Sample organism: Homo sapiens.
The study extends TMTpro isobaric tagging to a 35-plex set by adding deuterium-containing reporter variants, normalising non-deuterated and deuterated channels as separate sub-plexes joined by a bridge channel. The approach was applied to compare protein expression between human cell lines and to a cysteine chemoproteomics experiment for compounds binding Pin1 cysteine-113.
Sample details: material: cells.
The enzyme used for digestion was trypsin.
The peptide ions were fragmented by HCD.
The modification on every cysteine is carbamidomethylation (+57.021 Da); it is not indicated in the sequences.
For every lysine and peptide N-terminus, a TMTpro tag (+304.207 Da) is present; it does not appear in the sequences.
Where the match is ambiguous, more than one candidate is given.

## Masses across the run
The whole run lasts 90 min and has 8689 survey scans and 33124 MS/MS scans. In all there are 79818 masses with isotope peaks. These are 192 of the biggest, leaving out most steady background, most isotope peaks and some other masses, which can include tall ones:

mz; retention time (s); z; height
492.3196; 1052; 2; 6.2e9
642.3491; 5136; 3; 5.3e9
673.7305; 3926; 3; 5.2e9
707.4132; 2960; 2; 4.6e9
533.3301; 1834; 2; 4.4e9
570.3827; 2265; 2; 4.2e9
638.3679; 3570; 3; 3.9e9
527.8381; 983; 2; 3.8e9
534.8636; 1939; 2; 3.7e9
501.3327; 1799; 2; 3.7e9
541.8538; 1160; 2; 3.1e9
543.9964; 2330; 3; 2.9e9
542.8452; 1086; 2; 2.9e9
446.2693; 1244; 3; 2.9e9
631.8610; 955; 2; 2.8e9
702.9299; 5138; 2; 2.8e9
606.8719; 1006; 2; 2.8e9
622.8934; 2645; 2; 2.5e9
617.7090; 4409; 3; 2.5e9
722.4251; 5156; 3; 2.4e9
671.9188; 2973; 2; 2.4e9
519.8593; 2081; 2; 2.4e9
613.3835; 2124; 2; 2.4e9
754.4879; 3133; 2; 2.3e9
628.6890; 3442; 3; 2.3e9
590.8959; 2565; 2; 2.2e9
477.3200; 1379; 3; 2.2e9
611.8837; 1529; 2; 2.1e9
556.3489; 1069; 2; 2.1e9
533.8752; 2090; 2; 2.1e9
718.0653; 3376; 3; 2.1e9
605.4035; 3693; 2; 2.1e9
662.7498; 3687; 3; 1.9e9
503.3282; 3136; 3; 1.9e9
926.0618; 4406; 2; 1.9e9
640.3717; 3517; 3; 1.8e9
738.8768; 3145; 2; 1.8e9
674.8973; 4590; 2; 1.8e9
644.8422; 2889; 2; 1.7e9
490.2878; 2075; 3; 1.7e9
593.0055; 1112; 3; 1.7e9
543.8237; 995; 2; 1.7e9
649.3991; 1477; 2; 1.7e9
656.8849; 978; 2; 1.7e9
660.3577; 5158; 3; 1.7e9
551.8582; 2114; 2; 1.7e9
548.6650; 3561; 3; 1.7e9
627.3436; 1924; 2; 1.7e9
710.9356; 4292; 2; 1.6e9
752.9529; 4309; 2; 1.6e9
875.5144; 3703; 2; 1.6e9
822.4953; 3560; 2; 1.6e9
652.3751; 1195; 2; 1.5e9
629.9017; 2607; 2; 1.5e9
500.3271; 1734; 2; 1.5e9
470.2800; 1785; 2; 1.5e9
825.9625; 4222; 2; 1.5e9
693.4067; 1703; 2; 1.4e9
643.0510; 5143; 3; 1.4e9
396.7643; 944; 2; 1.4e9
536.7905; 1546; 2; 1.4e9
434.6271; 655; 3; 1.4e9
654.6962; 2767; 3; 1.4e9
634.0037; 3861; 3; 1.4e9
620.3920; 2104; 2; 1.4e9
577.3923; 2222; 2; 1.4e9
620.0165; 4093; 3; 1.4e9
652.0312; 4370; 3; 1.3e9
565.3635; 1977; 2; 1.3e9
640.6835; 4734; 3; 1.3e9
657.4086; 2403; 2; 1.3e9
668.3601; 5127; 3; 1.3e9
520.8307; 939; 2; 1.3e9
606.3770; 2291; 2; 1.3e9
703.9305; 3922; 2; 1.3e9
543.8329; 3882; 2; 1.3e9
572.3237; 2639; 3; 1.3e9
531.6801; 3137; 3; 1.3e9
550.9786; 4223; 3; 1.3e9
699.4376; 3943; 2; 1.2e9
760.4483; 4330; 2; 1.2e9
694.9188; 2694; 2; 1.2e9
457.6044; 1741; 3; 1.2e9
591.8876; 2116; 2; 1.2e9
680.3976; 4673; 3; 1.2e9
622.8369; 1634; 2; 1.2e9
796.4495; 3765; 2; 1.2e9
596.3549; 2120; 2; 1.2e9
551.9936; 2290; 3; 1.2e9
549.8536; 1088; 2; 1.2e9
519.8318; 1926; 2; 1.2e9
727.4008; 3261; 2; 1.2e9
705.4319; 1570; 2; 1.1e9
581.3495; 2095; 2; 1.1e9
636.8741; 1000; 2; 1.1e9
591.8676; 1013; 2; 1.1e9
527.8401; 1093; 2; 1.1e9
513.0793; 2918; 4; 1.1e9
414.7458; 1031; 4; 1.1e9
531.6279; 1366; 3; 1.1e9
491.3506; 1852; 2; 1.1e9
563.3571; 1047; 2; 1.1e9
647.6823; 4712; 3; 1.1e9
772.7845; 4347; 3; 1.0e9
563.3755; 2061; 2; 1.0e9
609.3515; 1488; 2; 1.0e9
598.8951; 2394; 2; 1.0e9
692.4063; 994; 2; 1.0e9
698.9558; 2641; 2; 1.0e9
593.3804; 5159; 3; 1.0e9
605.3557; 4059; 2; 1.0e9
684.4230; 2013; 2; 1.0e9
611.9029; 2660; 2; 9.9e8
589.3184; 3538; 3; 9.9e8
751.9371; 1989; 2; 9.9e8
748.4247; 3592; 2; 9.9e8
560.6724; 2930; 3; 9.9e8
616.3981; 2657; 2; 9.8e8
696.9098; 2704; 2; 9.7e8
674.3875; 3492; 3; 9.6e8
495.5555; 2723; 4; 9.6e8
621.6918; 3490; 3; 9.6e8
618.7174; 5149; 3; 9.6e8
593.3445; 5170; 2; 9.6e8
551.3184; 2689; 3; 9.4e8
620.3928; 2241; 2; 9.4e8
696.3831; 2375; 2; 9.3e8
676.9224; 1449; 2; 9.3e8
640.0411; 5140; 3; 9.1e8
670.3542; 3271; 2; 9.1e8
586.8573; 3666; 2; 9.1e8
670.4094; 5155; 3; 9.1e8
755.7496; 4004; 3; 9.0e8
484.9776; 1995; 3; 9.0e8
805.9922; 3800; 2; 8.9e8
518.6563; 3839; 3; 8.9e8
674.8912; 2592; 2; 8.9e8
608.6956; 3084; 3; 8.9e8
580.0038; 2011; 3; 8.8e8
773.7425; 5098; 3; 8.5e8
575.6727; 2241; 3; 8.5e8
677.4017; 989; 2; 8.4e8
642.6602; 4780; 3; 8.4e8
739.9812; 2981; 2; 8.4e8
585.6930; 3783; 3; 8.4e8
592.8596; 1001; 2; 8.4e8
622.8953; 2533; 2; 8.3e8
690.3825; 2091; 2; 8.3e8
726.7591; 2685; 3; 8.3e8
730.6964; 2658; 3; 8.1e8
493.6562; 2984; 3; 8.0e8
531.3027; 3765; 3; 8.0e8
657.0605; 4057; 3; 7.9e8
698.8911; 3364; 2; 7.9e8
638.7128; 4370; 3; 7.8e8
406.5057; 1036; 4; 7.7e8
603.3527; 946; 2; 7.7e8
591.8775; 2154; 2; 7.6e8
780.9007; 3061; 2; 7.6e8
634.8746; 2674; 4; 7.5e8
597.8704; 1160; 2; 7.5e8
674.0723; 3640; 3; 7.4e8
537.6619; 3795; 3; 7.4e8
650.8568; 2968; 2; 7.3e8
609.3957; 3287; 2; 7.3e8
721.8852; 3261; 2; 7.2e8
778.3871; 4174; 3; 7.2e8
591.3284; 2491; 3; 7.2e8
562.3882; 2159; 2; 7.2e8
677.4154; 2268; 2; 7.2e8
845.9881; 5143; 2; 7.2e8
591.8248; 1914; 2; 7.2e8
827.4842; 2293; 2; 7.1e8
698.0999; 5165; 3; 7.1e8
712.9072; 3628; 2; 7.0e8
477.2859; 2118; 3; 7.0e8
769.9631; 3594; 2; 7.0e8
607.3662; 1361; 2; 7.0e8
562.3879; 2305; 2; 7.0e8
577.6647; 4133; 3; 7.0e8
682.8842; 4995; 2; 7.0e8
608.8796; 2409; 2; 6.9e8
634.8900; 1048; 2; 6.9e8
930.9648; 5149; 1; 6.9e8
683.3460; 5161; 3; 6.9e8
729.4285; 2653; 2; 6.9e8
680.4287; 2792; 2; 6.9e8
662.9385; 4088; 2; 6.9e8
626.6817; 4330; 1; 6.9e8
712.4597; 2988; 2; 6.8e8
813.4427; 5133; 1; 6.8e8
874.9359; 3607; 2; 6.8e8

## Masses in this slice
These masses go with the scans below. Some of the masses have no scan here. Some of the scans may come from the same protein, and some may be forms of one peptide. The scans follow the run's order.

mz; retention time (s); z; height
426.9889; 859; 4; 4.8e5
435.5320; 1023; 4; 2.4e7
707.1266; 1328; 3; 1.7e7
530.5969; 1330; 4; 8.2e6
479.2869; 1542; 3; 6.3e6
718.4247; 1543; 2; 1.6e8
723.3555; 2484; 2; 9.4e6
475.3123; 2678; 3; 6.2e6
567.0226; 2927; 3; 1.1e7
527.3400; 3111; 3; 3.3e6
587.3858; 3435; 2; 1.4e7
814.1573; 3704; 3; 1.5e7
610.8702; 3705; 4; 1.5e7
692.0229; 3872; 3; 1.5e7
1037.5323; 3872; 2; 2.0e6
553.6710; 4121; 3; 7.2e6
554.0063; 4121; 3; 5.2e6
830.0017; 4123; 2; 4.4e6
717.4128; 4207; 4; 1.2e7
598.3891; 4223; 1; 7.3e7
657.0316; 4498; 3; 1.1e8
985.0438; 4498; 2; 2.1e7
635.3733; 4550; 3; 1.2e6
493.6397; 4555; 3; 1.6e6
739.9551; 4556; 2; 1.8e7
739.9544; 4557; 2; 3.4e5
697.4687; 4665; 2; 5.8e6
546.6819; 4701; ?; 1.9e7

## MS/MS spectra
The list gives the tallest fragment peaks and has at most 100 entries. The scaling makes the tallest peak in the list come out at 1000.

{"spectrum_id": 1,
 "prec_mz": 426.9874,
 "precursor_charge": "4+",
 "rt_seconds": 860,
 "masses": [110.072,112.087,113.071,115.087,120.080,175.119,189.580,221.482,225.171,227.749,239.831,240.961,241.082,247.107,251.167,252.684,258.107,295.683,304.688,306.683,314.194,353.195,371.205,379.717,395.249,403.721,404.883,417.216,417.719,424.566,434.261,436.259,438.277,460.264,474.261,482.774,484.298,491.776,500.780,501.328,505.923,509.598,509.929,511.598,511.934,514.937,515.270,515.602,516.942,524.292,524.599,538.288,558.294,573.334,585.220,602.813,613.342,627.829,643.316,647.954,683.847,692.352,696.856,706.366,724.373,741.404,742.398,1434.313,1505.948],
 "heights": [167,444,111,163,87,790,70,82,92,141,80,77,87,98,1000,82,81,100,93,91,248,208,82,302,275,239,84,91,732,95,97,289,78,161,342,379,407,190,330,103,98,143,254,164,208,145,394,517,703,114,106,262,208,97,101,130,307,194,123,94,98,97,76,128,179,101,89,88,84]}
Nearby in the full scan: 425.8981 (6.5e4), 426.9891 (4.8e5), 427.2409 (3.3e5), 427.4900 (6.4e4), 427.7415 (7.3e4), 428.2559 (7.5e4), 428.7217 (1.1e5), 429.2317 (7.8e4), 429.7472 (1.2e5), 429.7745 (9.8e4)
Proposed peptide: ERDELQEGLRR
Certainty: confident, 99%
Protein: Rab GTPase-binding effector protein 2 (RABEP2, Q9H5N1)
What each peak is: y1+ 175.119, y4+ 501.328, y4++ 251.167, y6++ 379.717, y7++ 436.259, y8++ 500.780, y9++ 558.294, y10+++ 424.566, b1+ 434.261, b2++ 295.683, b3++ 353.195, b4++ 417.719, b5++ 474.261, b6++ 538.288, b7++ 602.813, y2-NH3+ 314.194, y4-NH3+ 484.298, y5-NH3+ 613.342, y5-H2O++ 306.683, y6-NH3+ 741.404, y6-NH3++ 371.205, y8-H2O++ 491.776, y10-NH3++ 627.829, b2-NH3+ 573.334, int(QE) 258.107, immonium R-NH3 112.087

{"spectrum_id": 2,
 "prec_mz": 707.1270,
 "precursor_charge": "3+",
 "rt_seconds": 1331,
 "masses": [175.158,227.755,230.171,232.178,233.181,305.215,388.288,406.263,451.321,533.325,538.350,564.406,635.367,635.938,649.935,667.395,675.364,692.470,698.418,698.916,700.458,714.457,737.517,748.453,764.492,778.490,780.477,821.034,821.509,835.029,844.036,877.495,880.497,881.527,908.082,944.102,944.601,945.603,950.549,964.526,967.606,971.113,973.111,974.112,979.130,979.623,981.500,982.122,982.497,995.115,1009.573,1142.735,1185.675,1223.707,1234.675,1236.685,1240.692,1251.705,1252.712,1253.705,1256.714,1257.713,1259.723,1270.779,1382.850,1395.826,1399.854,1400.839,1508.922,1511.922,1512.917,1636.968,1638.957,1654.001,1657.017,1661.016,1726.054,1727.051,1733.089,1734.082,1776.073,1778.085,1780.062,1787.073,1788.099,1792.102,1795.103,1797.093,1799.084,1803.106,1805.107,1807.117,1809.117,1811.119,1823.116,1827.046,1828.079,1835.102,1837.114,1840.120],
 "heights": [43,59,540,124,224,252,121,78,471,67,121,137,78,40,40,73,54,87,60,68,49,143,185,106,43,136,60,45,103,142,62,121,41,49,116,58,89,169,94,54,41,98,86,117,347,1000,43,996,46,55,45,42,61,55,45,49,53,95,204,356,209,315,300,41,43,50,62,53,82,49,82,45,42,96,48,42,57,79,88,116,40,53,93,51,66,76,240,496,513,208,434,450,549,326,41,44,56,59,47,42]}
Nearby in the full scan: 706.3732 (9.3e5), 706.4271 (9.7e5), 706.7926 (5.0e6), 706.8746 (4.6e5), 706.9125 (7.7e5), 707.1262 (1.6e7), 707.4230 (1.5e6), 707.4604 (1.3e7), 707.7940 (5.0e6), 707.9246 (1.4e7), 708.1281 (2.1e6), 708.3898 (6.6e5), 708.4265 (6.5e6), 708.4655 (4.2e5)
Proposed peptide: KKEEQLK
Certainty: fairly confident, 90%
Protein: Splicing factor 3B subunit 6 (SF3B6, Q9Y3B4)
What each peak is: y1+ 451.321, y2+ 564.406, y3+ 692.470, y4+ 821.509, y5+ 950.549, y6+ 1382.850, b1+ 737.517, b3++ 649.935, b4++ 714.457, b5++ 778.490, b6++ 835.029, cleaved tag 305.215

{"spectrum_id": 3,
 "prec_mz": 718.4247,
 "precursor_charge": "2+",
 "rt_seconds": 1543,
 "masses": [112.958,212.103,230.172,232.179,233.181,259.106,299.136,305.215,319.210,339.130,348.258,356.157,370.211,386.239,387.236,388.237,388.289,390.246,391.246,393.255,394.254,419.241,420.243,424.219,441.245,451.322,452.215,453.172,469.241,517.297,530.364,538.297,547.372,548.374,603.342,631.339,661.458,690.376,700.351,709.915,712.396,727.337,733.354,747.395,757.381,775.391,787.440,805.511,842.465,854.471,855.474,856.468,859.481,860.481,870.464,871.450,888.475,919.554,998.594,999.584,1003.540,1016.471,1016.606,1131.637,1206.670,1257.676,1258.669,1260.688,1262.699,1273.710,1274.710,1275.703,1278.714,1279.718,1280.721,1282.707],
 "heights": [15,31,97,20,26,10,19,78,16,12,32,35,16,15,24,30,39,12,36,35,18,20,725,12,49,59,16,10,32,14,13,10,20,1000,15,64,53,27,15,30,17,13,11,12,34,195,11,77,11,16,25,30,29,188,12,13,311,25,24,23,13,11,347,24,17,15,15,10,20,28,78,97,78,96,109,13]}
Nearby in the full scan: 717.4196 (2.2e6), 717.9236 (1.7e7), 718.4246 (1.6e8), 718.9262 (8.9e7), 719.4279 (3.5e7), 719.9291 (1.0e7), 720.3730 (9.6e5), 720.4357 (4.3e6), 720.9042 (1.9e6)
Proposed peptide: DPNSGLPK
Certainty: confident, 99%
Protein: Drebrin-like protein (DBNL, Q9UJU6)
What each peak is: y1+ 451.322, y2+ 548.374, y3+ 661.458, y5+ 805.511, y6+ 919.554, y7+ 1016.606, b1+ 420.243, b2+ 517.297, b3+ 631.339, b5+ 775.391, b6+ 888.475, y2-H2O+ 530.364, y5-H2O++ 394.254, y7-H2O+ 998.594, y7-NH3+ 999.584, b5-H2O+ 757.381, b6-H2O+ 870.464, b6-NH3+ 871.450, a3+ 603.342, a5+ 747.395, a6+ 860.481, precursor-NH3++ 709.915, int(PN) 212.103, int(NSG) 259.106, int(PNS) 299.136, int(PNSG) 356.157, int(PNSGL) 469.241, cleaved tag 305.215

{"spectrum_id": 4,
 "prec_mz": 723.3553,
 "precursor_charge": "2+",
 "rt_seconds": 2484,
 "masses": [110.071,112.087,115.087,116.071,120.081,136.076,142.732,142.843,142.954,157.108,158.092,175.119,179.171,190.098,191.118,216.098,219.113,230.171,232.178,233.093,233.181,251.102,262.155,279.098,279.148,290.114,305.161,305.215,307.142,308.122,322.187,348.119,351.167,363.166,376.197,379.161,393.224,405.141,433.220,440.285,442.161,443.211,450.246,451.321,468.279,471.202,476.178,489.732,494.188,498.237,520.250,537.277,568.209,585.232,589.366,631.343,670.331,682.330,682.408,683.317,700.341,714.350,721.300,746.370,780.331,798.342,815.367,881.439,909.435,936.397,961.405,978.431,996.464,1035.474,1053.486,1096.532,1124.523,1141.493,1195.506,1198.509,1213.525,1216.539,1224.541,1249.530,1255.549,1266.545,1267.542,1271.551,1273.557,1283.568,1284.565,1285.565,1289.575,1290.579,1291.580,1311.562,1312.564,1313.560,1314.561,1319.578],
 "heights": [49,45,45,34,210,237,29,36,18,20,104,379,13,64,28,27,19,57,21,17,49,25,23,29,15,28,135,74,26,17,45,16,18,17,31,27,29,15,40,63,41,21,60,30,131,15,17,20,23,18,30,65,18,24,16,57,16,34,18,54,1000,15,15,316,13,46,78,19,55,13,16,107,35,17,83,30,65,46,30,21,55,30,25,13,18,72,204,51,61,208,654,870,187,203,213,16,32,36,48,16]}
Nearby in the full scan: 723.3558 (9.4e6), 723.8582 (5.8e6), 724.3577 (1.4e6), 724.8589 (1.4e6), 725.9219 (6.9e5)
Proposed peptide: YYDYSGAFR
Certainty: confident, 99%
Protein: Melanotransferrin (MELTF, P08582)
What each peak is: y1+ 175.119, y2+ 322.187, y3+ 393.224, y4+ 450.246, y5+ 537.277, y6+ 700.341, y7+ 815.367, y8+ 978.431, b1+ 468.279, b2+ 631.343, b3+ 746.370, b4+ 909.435, b5+ 996.464, b6+ 1053.486, b7+ 1124.523, y1-H2O+ 157.108, y1-NH3+ 158.092, y2-NH3+ 305.161, y3-NH3+ 376.197, y4-NH3+ 433.220, y5-NH3+ 520.250, y6-H2O+ 682.330, y6-NH3+ 683.317, y7-NH3+ 798.342, y8-NH3+ 961.405, b6-H2O+ 1035.474, a1+ 440.285, a4+ 881.439, a7+ 1096.532, precursor-H2O++ 714.350, int(AF-CO) 191.118, int(SGA) 216.098, int(AF) 219.113, int(YS-H2O) 233.093, int(YS) 251.102, int(YD) 279.098, int(YSG-H2O) 290.114, int(YSG) 308.122, int(SGAF) 363.166, int(YSGA) 379.161, int(YDY) 442.161, immonium R-NH3 112.087, immonium F 120.081, immonium Y 136.076, cleaved tag 305.215

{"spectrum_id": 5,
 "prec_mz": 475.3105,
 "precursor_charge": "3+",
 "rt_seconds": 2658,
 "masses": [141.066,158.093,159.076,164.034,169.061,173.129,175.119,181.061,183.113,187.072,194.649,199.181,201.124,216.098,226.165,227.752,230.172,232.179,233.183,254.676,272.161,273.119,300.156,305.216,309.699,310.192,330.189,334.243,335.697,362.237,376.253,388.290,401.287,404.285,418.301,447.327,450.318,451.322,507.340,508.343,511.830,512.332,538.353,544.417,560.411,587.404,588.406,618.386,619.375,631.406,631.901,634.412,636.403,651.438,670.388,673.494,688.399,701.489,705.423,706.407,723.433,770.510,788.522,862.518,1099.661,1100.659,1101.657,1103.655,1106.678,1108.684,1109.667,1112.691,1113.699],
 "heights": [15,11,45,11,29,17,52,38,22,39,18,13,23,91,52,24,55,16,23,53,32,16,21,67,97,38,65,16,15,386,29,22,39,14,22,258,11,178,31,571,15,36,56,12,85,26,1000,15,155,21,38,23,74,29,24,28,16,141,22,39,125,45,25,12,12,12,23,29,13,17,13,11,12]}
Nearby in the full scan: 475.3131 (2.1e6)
Proposed peptide: GILISQGK
Certainty: confident, 99%
Protein: E3 ubiquitin-protein ligase HERC2 (HERC2, O95714)
What each peak is: y1+ 451.322, y1++ 226.165, y2+ 508.343, y2++ 254.676, y3+ 636.403, y4+ 723.433, b1+ 362.237, b3+ 588.406, b4+ 701.489, b5+ 788.522, y3-NH3+ 619.375, y3-NH3++ 310.192, y4-H2O+ 705.423, y4-NH3+ 706.407, b5-H2O+ 770.510, a1+ 334.243, a2+ 447.327, a3+ 560.411, a4+ 673.494, int(IS-CO) 173.129, int(IS-H2O) 183.113, int(IS) 201.124, int(SQ) 216.098, int(SQG) 273.119, cleaved tag 305.216

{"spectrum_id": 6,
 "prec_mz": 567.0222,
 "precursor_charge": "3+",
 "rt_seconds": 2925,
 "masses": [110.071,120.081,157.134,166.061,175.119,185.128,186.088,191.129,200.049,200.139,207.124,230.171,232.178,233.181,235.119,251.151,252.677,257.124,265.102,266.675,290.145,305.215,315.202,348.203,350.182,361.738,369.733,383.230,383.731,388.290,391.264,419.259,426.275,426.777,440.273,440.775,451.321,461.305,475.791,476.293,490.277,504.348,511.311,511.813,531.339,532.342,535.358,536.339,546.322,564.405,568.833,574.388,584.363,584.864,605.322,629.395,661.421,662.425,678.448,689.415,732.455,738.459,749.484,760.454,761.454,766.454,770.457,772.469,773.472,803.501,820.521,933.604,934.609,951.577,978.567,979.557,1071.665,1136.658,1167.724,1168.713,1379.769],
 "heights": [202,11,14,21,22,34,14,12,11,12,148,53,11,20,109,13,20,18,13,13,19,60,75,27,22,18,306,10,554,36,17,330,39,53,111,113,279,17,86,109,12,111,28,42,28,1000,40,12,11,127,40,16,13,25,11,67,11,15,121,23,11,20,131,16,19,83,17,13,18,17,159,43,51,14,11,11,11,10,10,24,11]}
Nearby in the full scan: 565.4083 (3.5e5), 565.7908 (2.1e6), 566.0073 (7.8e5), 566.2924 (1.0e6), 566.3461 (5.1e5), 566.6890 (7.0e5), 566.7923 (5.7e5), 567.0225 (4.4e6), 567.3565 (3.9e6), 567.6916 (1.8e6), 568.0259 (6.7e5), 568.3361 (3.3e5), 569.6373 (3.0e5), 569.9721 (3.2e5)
Proposed peptide: NIPHLAANLK
Certainty: confident, 99%
Protein: HAUS augmin-like complex subunit 2 (HAUS2, Q9NVX0)
What each peak is: y1+ 451.321, y2+ 564.405, y3+ 678.448, y4+ 749.484, y5+ 820.521, y6+ 933.604, y8+ 1167.724, y8++ 584.363, b1+ 419.259, b2+ 532.342, b3+ 629.395, b4+ 766.454, b4++ 383.731, b5++ 440.273, b6++ 475.791, b7++ 511.311, y3-NH3+ 661.421, y4-NH3+ 732.455, y5-NH3+ 803.501, a1+ 391.264, a2+ 504.348, a4+ 738.459, int(LA-CO) 157.134, int(LA) 185.128, int(AN) 186.088, int(PH-CO) 207.124, int(PH) 235.119, int(HL) 251.151, int(AAN) 257.124, int(IPH) 348.203, int(PHLAA) 490.277, immonium H 110.071, cleaved tag 305.215, b5++ isotope 440.775, y6+ isotope 934.609

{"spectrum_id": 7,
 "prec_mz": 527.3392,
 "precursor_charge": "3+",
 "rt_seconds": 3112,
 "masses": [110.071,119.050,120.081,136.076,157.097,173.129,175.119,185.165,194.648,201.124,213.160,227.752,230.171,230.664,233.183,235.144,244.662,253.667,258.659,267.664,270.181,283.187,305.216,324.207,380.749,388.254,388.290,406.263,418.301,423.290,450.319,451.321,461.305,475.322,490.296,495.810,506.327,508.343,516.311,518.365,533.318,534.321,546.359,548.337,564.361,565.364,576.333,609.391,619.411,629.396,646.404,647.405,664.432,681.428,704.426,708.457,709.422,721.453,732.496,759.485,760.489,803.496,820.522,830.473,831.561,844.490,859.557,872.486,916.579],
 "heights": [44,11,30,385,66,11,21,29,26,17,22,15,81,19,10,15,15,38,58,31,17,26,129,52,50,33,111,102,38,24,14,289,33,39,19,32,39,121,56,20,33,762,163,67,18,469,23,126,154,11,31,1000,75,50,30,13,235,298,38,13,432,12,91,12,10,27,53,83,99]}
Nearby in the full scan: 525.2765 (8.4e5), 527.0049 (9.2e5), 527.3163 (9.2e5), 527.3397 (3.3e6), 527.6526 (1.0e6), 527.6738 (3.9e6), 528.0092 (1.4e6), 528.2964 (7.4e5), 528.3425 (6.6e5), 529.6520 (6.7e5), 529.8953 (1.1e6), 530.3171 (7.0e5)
Proposed peptide: TQILVGVNK
Certainty: confident, 99%
Protein: Cholinesterase (BCHE, P06276)
What each peak is: y1+ 451.321, y2+ 565.364, y2++ 283.187, y3+ 664.432, y4+ 721.453, y5+ 820.522, b1+ 406.263, b2+ 534.321, b3+ 647.405, b4+ 760.489, b5+ 859.557, b6+ 916.579, y2-NH3+ 548.337, y3-NH3++ 324.207, y4-NH3+ 704.426, y5-NH3+ 803.496, b2-H2O+ 516.311, b3-H2O+ 629.396, a2+ 506.327, a3+ 619.411, a4+ 732.496, a5+ 831.561, int(VG) 157.097, int(LV-CO) 185.165, int(LV) 213.160, int(LVG) 270.181, cleaved tag 305.216

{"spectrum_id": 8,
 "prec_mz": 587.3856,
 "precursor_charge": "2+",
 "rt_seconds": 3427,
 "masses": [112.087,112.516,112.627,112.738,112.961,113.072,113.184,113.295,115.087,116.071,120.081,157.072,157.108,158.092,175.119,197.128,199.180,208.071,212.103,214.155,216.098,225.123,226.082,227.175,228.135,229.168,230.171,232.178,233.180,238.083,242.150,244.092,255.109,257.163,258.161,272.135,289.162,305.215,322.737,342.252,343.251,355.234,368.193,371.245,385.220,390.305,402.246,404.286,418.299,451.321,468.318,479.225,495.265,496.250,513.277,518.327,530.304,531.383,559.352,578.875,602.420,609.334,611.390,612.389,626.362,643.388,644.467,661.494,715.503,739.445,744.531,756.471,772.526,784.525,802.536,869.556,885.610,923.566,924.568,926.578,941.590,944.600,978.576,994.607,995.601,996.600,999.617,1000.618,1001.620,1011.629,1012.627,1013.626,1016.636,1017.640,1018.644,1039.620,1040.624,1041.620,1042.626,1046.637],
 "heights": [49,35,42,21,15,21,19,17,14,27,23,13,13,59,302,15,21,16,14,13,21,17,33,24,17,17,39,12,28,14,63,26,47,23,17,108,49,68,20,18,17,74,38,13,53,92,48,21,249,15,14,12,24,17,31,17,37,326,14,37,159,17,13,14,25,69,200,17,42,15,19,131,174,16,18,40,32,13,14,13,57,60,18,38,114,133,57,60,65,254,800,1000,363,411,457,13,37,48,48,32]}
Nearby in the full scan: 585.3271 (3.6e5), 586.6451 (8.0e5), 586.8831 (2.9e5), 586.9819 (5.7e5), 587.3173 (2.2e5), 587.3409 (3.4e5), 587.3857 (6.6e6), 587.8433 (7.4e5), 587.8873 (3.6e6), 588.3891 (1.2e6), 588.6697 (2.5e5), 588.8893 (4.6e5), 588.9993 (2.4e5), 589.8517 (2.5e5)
Proposed peptide: IILQLNR
Certainty: confident, 99%
Protein: Caspase recruitment domain-containing protein 19 (CARD19, Q96LW7)
What each peak is: y1+ 175.119, y2+ 289.162, y3+ 402.246, y4+ 530.304, y5+ 643.388, y6+ 756.471, b1+ 418.299, b2+ 531.383, b3+ 644.467, b4+ 772.526, b5+ 885.610, y1-H2O+ 157.108, y1-NH3+ 158.092, y2-NH3+ 272.135, y3-NH3+ 385.220, y4-NH3+ 513.277, y5-NH3+ 626.362, y6-NH3+ 739.445, a1+ 390.305, a4+ 744.531, precursor-NH3++ 578.875, int(ILQ) 355.234, int(ILQL) 468.318, immonium R-NH3 112.087, cleaved tag 305.215

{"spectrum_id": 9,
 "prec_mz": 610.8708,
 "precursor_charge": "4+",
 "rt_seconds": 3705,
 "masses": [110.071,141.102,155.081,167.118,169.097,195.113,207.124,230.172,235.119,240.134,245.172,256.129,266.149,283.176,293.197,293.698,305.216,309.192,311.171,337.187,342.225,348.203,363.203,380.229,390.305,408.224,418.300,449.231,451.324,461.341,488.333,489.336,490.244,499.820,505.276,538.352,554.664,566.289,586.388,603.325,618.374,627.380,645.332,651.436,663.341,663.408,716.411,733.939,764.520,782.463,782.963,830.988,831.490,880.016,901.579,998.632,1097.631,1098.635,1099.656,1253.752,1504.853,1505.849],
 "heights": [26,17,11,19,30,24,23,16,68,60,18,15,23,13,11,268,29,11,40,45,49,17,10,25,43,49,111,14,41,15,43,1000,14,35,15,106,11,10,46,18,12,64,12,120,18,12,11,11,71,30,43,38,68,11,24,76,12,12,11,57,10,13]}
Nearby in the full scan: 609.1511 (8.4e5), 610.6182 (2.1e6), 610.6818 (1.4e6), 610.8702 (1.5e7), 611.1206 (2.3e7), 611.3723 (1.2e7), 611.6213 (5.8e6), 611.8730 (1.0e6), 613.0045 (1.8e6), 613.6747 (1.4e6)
Proposed peptide: LAPPPPPAAAPGTPHLLSK
Certainty: confident, 99%
Protein: Probable fibrosin-1 (FBRS, Q9HAH7)
What each peak is: y1+ 451.324, y2+ 538.352, y3+ 651.436, y4+ 764.520, y5+ 901.579, y6+ 998.632, y6++ 499.820, y9+ 1253.752, y9++ 627.380, y12++ 733.939, y13++ 782.463, y14++ 830.988, b1+ 418.300, b2+ 489.336, b3+ 586.388, y9-H2O++ 618.374, a1+ 390.305, a2+ 461.341, int(AP-CO) 141.102, int(PG) 155.081, int(PP-CO) 167.118, int(AP) 169.097, int(PP) 195.113, int(PH-CO) 207.124, int(PH) 235.119, int(PAA) 240.134, int(PGT) 256.129, int(APP) 266.149, int(PAAA) 311.171, int(PPAA) 337.187, int(PHL) 348.203, int(APPP) 363.203, int(PPAAA) 408.224, int(PGTPH) 490.244, int(PPPAAA) 505.276, int(PGTPHL) 603.325, immonium H 110.071, cleaved tag 305.216, y13++ isotope 782.963, y14++ isotope 831.490

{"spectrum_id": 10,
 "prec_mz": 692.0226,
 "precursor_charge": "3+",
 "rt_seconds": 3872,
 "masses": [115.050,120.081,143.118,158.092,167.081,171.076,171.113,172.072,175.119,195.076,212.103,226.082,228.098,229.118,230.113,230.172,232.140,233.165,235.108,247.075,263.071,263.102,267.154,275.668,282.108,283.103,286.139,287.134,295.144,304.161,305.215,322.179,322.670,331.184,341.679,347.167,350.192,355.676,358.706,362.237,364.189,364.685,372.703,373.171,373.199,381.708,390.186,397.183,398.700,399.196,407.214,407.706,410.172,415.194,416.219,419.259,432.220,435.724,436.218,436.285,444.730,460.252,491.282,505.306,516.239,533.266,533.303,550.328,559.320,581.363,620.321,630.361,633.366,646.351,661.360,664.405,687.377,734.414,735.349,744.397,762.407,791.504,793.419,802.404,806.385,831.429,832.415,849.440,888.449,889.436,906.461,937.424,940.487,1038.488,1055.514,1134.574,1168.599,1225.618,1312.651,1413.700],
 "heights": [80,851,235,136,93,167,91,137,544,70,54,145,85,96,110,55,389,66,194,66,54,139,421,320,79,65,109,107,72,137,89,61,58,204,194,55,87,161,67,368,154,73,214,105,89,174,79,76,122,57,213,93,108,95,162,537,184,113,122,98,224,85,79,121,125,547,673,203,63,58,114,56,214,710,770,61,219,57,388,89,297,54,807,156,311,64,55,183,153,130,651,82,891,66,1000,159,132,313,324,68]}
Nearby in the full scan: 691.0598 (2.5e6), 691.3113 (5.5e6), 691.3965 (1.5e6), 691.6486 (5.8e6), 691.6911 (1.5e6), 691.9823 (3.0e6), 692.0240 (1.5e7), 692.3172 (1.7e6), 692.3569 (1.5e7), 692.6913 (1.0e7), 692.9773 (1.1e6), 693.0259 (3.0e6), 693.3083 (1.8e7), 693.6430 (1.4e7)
Proposed peptide: GGNQTSGIDFFITQER
Certainty: confident, 99%
Protein: Nonsense-mediated mRNA decay factor SMG9 (SMG9, Q9H0W8)
What each peak is: y1+ 175.119, y2+ 304.161, y3+ 432.220, y4+ 533.266, y5+ 646.351, y6+ 793.419, y7+ 940.487, y8+ 1055.514, y9+ 1168.599, y10+ 1225.618, y11+ 1312.651, y12+ 1413.700, b1+ 362.237, b2+ 419.259, b3+ 533.303, b4+ 661.360, b5+ 762.407, b6+ 849.440, b7+ 906.461, b9+ 1134.574, y1-NH3+ 158.092, y2-NH3+ 287.134, y3-NH3+ 415.194, y4-NH3+ 516.239, y8-NH3+ 1038.488, b5-H2O+ 744.397, b6-H2O+ 831.429, b6-NH3+ 832.415, b7-H2O+ 888.449, b7-NH3+ 889.436, a3+ 505.306, a4+ 633.366, a5+ 734.414, int(GI-CO) 143.118, int(GI) 171.113, int(GN) 172.072, int(QT-H2O) 212.103, int(ID) 229.118, int(QT) 230.113, int(DF-CO) 235.108, int(DF) 263.102, int(GID) 286.139, int(FF) 295.144, int(SGID) 373.171, int(DFF) 410.172, immonium F 120.081, cleaved tag 305.215

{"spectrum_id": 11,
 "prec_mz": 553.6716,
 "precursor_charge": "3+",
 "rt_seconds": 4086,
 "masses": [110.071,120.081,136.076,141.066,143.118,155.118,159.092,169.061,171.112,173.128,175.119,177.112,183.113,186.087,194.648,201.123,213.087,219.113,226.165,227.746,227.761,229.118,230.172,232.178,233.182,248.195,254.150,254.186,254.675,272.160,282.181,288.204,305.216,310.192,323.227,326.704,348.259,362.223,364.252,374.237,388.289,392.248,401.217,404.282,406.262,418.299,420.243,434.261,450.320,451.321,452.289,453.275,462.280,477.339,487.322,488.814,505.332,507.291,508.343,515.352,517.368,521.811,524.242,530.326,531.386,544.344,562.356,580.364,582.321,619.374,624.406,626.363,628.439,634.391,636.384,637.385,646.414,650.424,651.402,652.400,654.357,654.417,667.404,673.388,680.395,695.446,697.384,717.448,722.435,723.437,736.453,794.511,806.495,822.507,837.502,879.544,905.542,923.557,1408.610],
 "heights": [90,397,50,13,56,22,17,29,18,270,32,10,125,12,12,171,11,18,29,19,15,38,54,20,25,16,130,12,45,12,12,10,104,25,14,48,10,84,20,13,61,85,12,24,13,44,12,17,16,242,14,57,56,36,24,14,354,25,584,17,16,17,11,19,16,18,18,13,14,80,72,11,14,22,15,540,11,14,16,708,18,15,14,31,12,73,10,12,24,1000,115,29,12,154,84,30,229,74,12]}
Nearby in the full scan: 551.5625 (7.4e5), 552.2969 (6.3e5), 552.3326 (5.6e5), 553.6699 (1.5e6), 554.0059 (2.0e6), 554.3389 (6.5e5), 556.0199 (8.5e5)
Proposed peptide: SLFAVTVEGK
Certainty: confident, 99%
Protein: E3 ubiquitin-protein ligase HERC2 (HERC2, O95714)
What each peak is: y1+ 451.321, y1++ 226.165, y2+ 508.343, y2++ 254.675, y3+ 637.385, y4+ 736.453, y5+ 837.502, y9++ 634.391, b1+ 392.248, b2+ 505.332, b3+ 652.400, b4+ 723.437, b5+ 822.507, b6+ 923.557, y3-H2O+ 619.374, y3-H2O++ 310.192, b2-H2O+ 487.322, b6-H2O+ 905.542, a1+ 364.252, a2+ 477.339, a3+ 624.406, a4+ 695.446, a5+ 794.511, int(AV-CO) 143.118, int(AV) 171.112, int(VT-CO) 173.128, int(VT-H2O) 183.113, int(VT) 201.123, int(FA) 219.113, int(VE) 229.118, int(AVT-H2O) 254.150, int(AVT) 272.160, immonium F 120.081, cleaved tag 305.216

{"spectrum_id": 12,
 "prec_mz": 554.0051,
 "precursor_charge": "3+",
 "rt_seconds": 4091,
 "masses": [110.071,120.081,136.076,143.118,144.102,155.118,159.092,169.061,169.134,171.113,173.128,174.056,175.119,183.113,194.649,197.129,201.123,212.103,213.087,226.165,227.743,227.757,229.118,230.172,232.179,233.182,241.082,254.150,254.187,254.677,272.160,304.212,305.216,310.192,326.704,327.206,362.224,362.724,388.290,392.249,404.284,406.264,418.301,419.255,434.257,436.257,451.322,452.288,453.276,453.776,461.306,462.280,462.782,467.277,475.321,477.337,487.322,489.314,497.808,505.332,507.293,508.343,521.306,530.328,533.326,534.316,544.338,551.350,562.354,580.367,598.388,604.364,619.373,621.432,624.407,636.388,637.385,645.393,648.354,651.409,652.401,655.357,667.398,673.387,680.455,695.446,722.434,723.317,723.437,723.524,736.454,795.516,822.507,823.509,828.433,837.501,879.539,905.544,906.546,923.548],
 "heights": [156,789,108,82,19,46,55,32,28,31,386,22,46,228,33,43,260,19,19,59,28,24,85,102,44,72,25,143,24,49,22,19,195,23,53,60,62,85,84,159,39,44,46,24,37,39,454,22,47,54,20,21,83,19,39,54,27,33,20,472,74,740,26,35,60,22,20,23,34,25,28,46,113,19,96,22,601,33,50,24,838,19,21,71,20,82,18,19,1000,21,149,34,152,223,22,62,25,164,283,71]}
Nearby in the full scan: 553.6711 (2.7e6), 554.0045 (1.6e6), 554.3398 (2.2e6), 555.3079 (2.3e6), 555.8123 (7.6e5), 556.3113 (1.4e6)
Proposed peptide: SLFAVTVEGK picked at isotope +1
Certainty: confident, 99%
Protein: E3 ubiquitin-protein ligase HERC2 (HERC2, O95714)
What each peak is: y1+ 451.322, y1++ 226.165, y2+ 508.343, y2++ 254.677, y3+ 637.385, y4+ 736.454, y5+ 837.501, y5++ 419.255, b1+ 392.249, b2+ 505.332, b3+ 652.401, b4+ 723.437, b5+ 822.507, b6+ 923.548, y3-H2O+ 619.373, y3-H2O++ 310.192, b2-H2O+ 487.322, b6-H2O+ 905.544, a2+ 477.337, a3+ 624.407, a4+ 695.446, int(AV-CO) 143.118, int(AV) 171.113, int(VT-CO) 173.128, int(VT-H2O) 183.113, int(VT) 201.123, int(VE) 229.118, int(AVT-H2O) 254.150, int(AVT) 272.160, immonium F 120.081, cleaved tag 305.216, b5+ isotope 823.509, b6-H2O+ isotope 906.546

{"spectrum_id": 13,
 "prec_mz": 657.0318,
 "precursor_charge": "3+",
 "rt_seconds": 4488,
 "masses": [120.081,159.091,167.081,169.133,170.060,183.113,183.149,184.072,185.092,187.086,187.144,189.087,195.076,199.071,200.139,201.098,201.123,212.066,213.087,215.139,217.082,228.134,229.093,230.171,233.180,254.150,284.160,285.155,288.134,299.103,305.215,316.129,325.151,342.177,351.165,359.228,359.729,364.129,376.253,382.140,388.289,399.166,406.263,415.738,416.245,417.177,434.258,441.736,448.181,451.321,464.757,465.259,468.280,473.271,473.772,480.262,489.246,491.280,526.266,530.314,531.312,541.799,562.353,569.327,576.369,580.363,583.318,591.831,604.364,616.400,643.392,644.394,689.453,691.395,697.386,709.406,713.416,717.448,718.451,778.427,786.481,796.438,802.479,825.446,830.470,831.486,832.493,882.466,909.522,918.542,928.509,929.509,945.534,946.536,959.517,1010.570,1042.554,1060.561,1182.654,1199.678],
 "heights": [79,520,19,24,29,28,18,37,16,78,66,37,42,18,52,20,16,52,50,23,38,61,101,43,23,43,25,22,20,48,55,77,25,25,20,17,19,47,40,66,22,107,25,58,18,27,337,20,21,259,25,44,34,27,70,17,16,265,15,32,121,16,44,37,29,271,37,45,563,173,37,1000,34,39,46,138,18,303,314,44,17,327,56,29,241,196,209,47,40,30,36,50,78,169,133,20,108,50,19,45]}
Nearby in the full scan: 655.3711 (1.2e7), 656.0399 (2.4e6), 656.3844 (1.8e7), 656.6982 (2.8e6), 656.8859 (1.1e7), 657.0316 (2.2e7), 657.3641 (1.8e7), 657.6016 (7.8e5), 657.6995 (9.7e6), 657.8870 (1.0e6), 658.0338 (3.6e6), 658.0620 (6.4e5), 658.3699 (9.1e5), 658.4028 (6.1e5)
Proposed peptide: EPIWETLSEEK
Certainty: confident, 99%
Protein: Small ribosomal subunit protein uS10m (MRPS10, P82664)
What each peak is: y1+ 451.321, y2+ 580.363, y3+ 709.406, y4+ 796.438, y5+ 909.522, y6+ 1010.570, y9+++ 480.262, b1+ 434.258, b2+ 531.312, b3+ 644.394, b4+ 830.470, b5+ 959.517, b6+ 1060.561, y2-H2O+ 562.353, y3-H2O+ 691.395, y4-H2O+ 778.427, b6-H2O+ 1042.554, a1+ 406.263, a3+ 616.400, a4+ 802.479, int(LS-H2O) 183.113, int(TL-CO) 187.144, int(SE-CO) 189.087, int(SE-H2O) 199.071, int(LS) 201.123, int(TL) 215.139, int(SE) 217.082, int(WE-CO) 288.134, int(WE) 316.129, int(WET-H2O) 399.166, int(WET) 417.177, int(PIWE) 526.266, immonium W 159.091, cleaved tag 305.215

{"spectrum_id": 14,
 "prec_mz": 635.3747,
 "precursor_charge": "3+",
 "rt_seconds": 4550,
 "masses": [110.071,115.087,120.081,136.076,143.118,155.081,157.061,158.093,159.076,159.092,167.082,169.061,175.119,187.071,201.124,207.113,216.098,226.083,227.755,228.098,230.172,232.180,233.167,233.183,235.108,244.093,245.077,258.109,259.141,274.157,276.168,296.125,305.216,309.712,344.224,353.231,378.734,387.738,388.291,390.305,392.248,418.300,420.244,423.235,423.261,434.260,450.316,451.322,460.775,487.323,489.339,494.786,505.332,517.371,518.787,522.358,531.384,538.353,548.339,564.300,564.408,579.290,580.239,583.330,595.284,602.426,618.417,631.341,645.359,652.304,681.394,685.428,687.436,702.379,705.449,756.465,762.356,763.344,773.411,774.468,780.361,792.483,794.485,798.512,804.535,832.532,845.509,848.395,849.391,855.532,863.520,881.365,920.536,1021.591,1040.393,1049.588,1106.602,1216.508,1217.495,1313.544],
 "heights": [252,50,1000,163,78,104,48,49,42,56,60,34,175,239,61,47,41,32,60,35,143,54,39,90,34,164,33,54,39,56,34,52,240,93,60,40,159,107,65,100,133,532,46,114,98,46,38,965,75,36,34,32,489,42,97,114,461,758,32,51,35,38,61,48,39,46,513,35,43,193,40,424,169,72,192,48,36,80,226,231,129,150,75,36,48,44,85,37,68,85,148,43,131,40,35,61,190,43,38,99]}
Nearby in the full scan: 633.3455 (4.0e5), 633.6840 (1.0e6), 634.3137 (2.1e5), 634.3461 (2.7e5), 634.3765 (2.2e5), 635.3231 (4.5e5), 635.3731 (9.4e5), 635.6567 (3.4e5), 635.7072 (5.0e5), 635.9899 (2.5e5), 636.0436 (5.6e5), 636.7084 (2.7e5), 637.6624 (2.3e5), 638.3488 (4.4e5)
Proposed peptide: SLISSAGEGLFSK
Certainty: confident, 99%
Protein: Histone-lysine N-methyltransferase SETD7 (SETD7, Q8WTS6)
What each peak is: y1+ 451.322, y2+ 538.353, y3+ 685.428, y4+ 798.512, y5+ 855.532, b1+ 392.248, b2+ 505.332, b3+ 618.417, b4+ 705.449, b5+ 792.483, b6+ 863.520, b7+ 920.536, b8+ 1049.588, b9+ 1106.602, b2-H2O+ 487.323, b4-H2O+ 687.436, b5-H2O+ 774.468, b6-H2O+ 845.509, a8+ 1021.591, int(SA) 159.076, int(GE-H2O) 169.061, int(GE) 187.071, int(IS) 201.124, int(FS-CO) 207.113, int(SAG) 216.098, int(GEG-H2O) 226.083, int(FS) 235.108, int(GEG) 244.093, int(AGE) 258.109, immonium F 120.081, cleaved tag 305.216

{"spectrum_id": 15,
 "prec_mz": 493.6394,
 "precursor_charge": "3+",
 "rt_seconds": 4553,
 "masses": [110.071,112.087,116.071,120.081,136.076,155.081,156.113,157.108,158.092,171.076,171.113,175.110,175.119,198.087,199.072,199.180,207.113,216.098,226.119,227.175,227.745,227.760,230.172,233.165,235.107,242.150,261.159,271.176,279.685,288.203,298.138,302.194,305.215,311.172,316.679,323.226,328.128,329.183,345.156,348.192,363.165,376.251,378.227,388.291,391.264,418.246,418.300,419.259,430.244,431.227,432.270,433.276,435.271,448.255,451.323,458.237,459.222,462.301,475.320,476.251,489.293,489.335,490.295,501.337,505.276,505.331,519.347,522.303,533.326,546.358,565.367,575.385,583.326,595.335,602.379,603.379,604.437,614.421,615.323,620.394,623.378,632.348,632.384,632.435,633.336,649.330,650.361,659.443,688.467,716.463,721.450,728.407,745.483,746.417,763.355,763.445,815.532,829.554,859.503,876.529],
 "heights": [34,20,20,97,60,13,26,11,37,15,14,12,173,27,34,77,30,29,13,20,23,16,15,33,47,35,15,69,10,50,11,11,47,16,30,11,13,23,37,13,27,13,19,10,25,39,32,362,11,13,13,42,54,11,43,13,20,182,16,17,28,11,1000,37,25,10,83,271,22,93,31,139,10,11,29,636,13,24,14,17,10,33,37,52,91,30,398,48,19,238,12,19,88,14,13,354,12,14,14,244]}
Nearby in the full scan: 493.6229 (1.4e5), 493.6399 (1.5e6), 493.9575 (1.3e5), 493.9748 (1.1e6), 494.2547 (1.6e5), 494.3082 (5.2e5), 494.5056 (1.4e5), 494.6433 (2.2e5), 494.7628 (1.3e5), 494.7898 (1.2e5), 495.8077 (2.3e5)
Proposed peptide: NAIIIQSFIR
Certainty: confident, 99%
Protein: Ubiquitin-protein ligase E3C (UBE3C, Q15386)
What each peak is: y1+ 175.119, y2+ 288.203, y3+ 435.271, y4+ 522.303, y5+ 650.361, y6+ 763.445, y7+ 876.529, b1+ 419.259, b2+ 490.295, b3+ 603.379, b4+ 716.463, b5+ 829.554, y1-H2O+ 157.108, y1-NH3+ 158.092, y2-NH3+ 271.176, y3-NH3+ 418.246, y4-NH3+ 505.276, y5-H2O+ 632.348, y5-NH3+ 633.336, y5-H2O++ 316.679, y6-NH3+ 746.417, y7-NH3+ 859.503, a1+ 391.264, a2+ 462.301, a3+ 575.385, a4+ 688.467, int(QS-H2O) 198.087, int(II-CO) 199.180, int(SF-CO) 207.113, int(QS) 216.098, int(II) 227.175, int(FI-CO) 233.165, int(SF) 235.107, int(IQ) 242.150, int(FI) 261.159, int(IQS-H2O) 311.172, int(IQS) 329.183, int(QSF-H2O) 345.156, int(SFI) 348.192, int(QSF) 363.165, int(IQSF) 476.251, immonium R-NH3 112.087, immonium F 120.081, cleaved tag 305.215

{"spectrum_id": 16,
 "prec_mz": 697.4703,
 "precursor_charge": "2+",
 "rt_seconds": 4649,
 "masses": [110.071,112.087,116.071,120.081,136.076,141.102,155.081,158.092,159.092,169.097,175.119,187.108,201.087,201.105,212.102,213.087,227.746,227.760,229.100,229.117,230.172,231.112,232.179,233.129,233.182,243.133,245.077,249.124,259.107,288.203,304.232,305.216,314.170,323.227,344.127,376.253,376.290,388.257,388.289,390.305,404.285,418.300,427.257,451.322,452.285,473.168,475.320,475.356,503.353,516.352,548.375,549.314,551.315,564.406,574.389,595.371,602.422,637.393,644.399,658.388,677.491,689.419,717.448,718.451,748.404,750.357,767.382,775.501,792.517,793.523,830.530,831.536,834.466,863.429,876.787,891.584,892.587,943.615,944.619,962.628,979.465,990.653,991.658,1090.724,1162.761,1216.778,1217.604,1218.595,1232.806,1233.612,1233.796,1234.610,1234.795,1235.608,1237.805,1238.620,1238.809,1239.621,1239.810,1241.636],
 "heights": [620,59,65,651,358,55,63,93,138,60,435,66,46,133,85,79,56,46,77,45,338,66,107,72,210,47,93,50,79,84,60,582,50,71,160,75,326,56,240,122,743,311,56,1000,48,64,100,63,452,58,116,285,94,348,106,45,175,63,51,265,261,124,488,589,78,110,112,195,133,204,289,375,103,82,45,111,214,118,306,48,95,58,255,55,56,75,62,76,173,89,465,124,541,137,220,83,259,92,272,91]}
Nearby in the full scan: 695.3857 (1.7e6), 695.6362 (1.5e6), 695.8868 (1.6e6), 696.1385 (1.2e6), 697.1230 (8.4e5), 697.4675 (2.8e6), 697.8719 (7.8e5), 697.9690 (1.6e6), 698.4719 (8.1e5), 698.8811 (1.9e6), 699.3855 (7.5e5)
Proposed peptide: VVVDLLK
Certainty: confident, 99%
Protein: E3 ubiquitin-protein ligase HERC2 (HERC2, O95714)
What each peak is: y1+ 451.322, y2+ 564.406, y3+ 677.491, y4+ 792.517, y5+ 891.584, y6+ 990.653, b1+ 404.285, b2+ 503.353, b3+ 602.422, b4+ 717.448, b5+ 830.530, b6+ 943.615, a1+ 376.290, a2+ 475.356, int(VVD) 314.170, int(VVDL) 427.257, cleaved tag 305.216

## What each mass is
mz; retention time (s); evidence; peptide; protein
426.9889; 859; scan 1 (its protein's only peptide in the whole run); ERDELQEGLRR; RABEP2 (rests on one peptide)
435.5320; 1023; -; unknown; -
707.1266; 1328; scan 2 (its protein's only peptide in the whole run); KKEEQLK; SF3B6 (rests on one peptide)
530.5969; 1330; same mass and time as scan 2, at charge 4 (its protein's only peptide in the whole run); KKEEQLK; SF3B6 (rests on one peptide)
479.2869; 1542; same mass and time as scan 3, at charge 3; DPNSGLPK; DBNL
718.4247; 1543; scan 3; DPNSGLPK; DBNL
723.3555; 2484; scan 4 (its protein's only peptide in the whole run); YYDYSGAFR; MELTF (rests on one peptide)
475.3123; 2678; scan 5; GILISQGK; HERC2
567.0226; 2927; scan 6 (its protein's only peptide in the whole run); NIPHLAANLK; HAUS2 (rests on one peptide)
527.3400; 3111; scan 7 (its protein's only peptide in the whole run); TQILVGVNK; BCHE (rests on one peptide)
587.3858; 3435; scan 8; IILQLNR; CARD19
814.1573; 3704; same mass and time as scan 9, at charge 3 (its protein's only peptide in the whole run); LAPPPPPAAAPGTPHLLSK; FBRS (rests on one peptide)
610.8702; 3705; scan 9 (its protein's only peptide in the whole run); LAPPPPPAAAPGTPHLLSK; FBRS (rests on one peptide)
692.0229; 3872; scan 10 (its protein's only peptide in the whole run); GGNQTSGIDFFITQER; SMG9 (rests on one peptide)
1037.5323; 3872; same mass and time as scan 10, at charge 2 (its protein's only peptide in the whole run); GGNQTSGIDFFITQER; SMG9 (rests on one peptide)
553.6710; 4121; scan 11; SLFAVTVEGK; HERC2
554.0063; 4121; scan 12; SLFAVTVEGK picked at isotope +1; HERC2
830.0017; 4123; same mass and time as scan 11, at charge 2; SLFAVTVEGK; HERC2
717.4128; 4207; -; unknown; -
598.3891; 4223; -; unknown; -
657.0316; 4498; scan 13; EPIWETLSEEK; MRPS10
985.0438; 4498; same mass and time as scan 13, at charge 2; EPIWETLSEEK; MRPS10
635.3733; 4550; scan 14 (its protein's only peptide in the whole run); SLISSAGEGLFSK; SETD7 (rests on one peptide)
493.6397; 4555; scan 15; NAIIIQSFIR; UBE3C
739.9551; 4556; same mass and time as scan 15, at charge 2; NAIIIQSFIR; UBE3C
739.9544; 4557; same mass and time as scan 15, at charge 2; NAIIIQSFIR; UBE3C
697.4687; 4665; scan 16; VVVDLLK; HERC2
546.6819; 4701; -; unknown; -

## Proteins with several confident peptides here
- Scans 5, 11, 12 and 16: 3 peptides of E3 ubiquitin-protein ligase HERC2 (HERC2, O95714). These scans cover residues 3003-3012, 3548-3554 and 4389-4396 of its 4834 residues.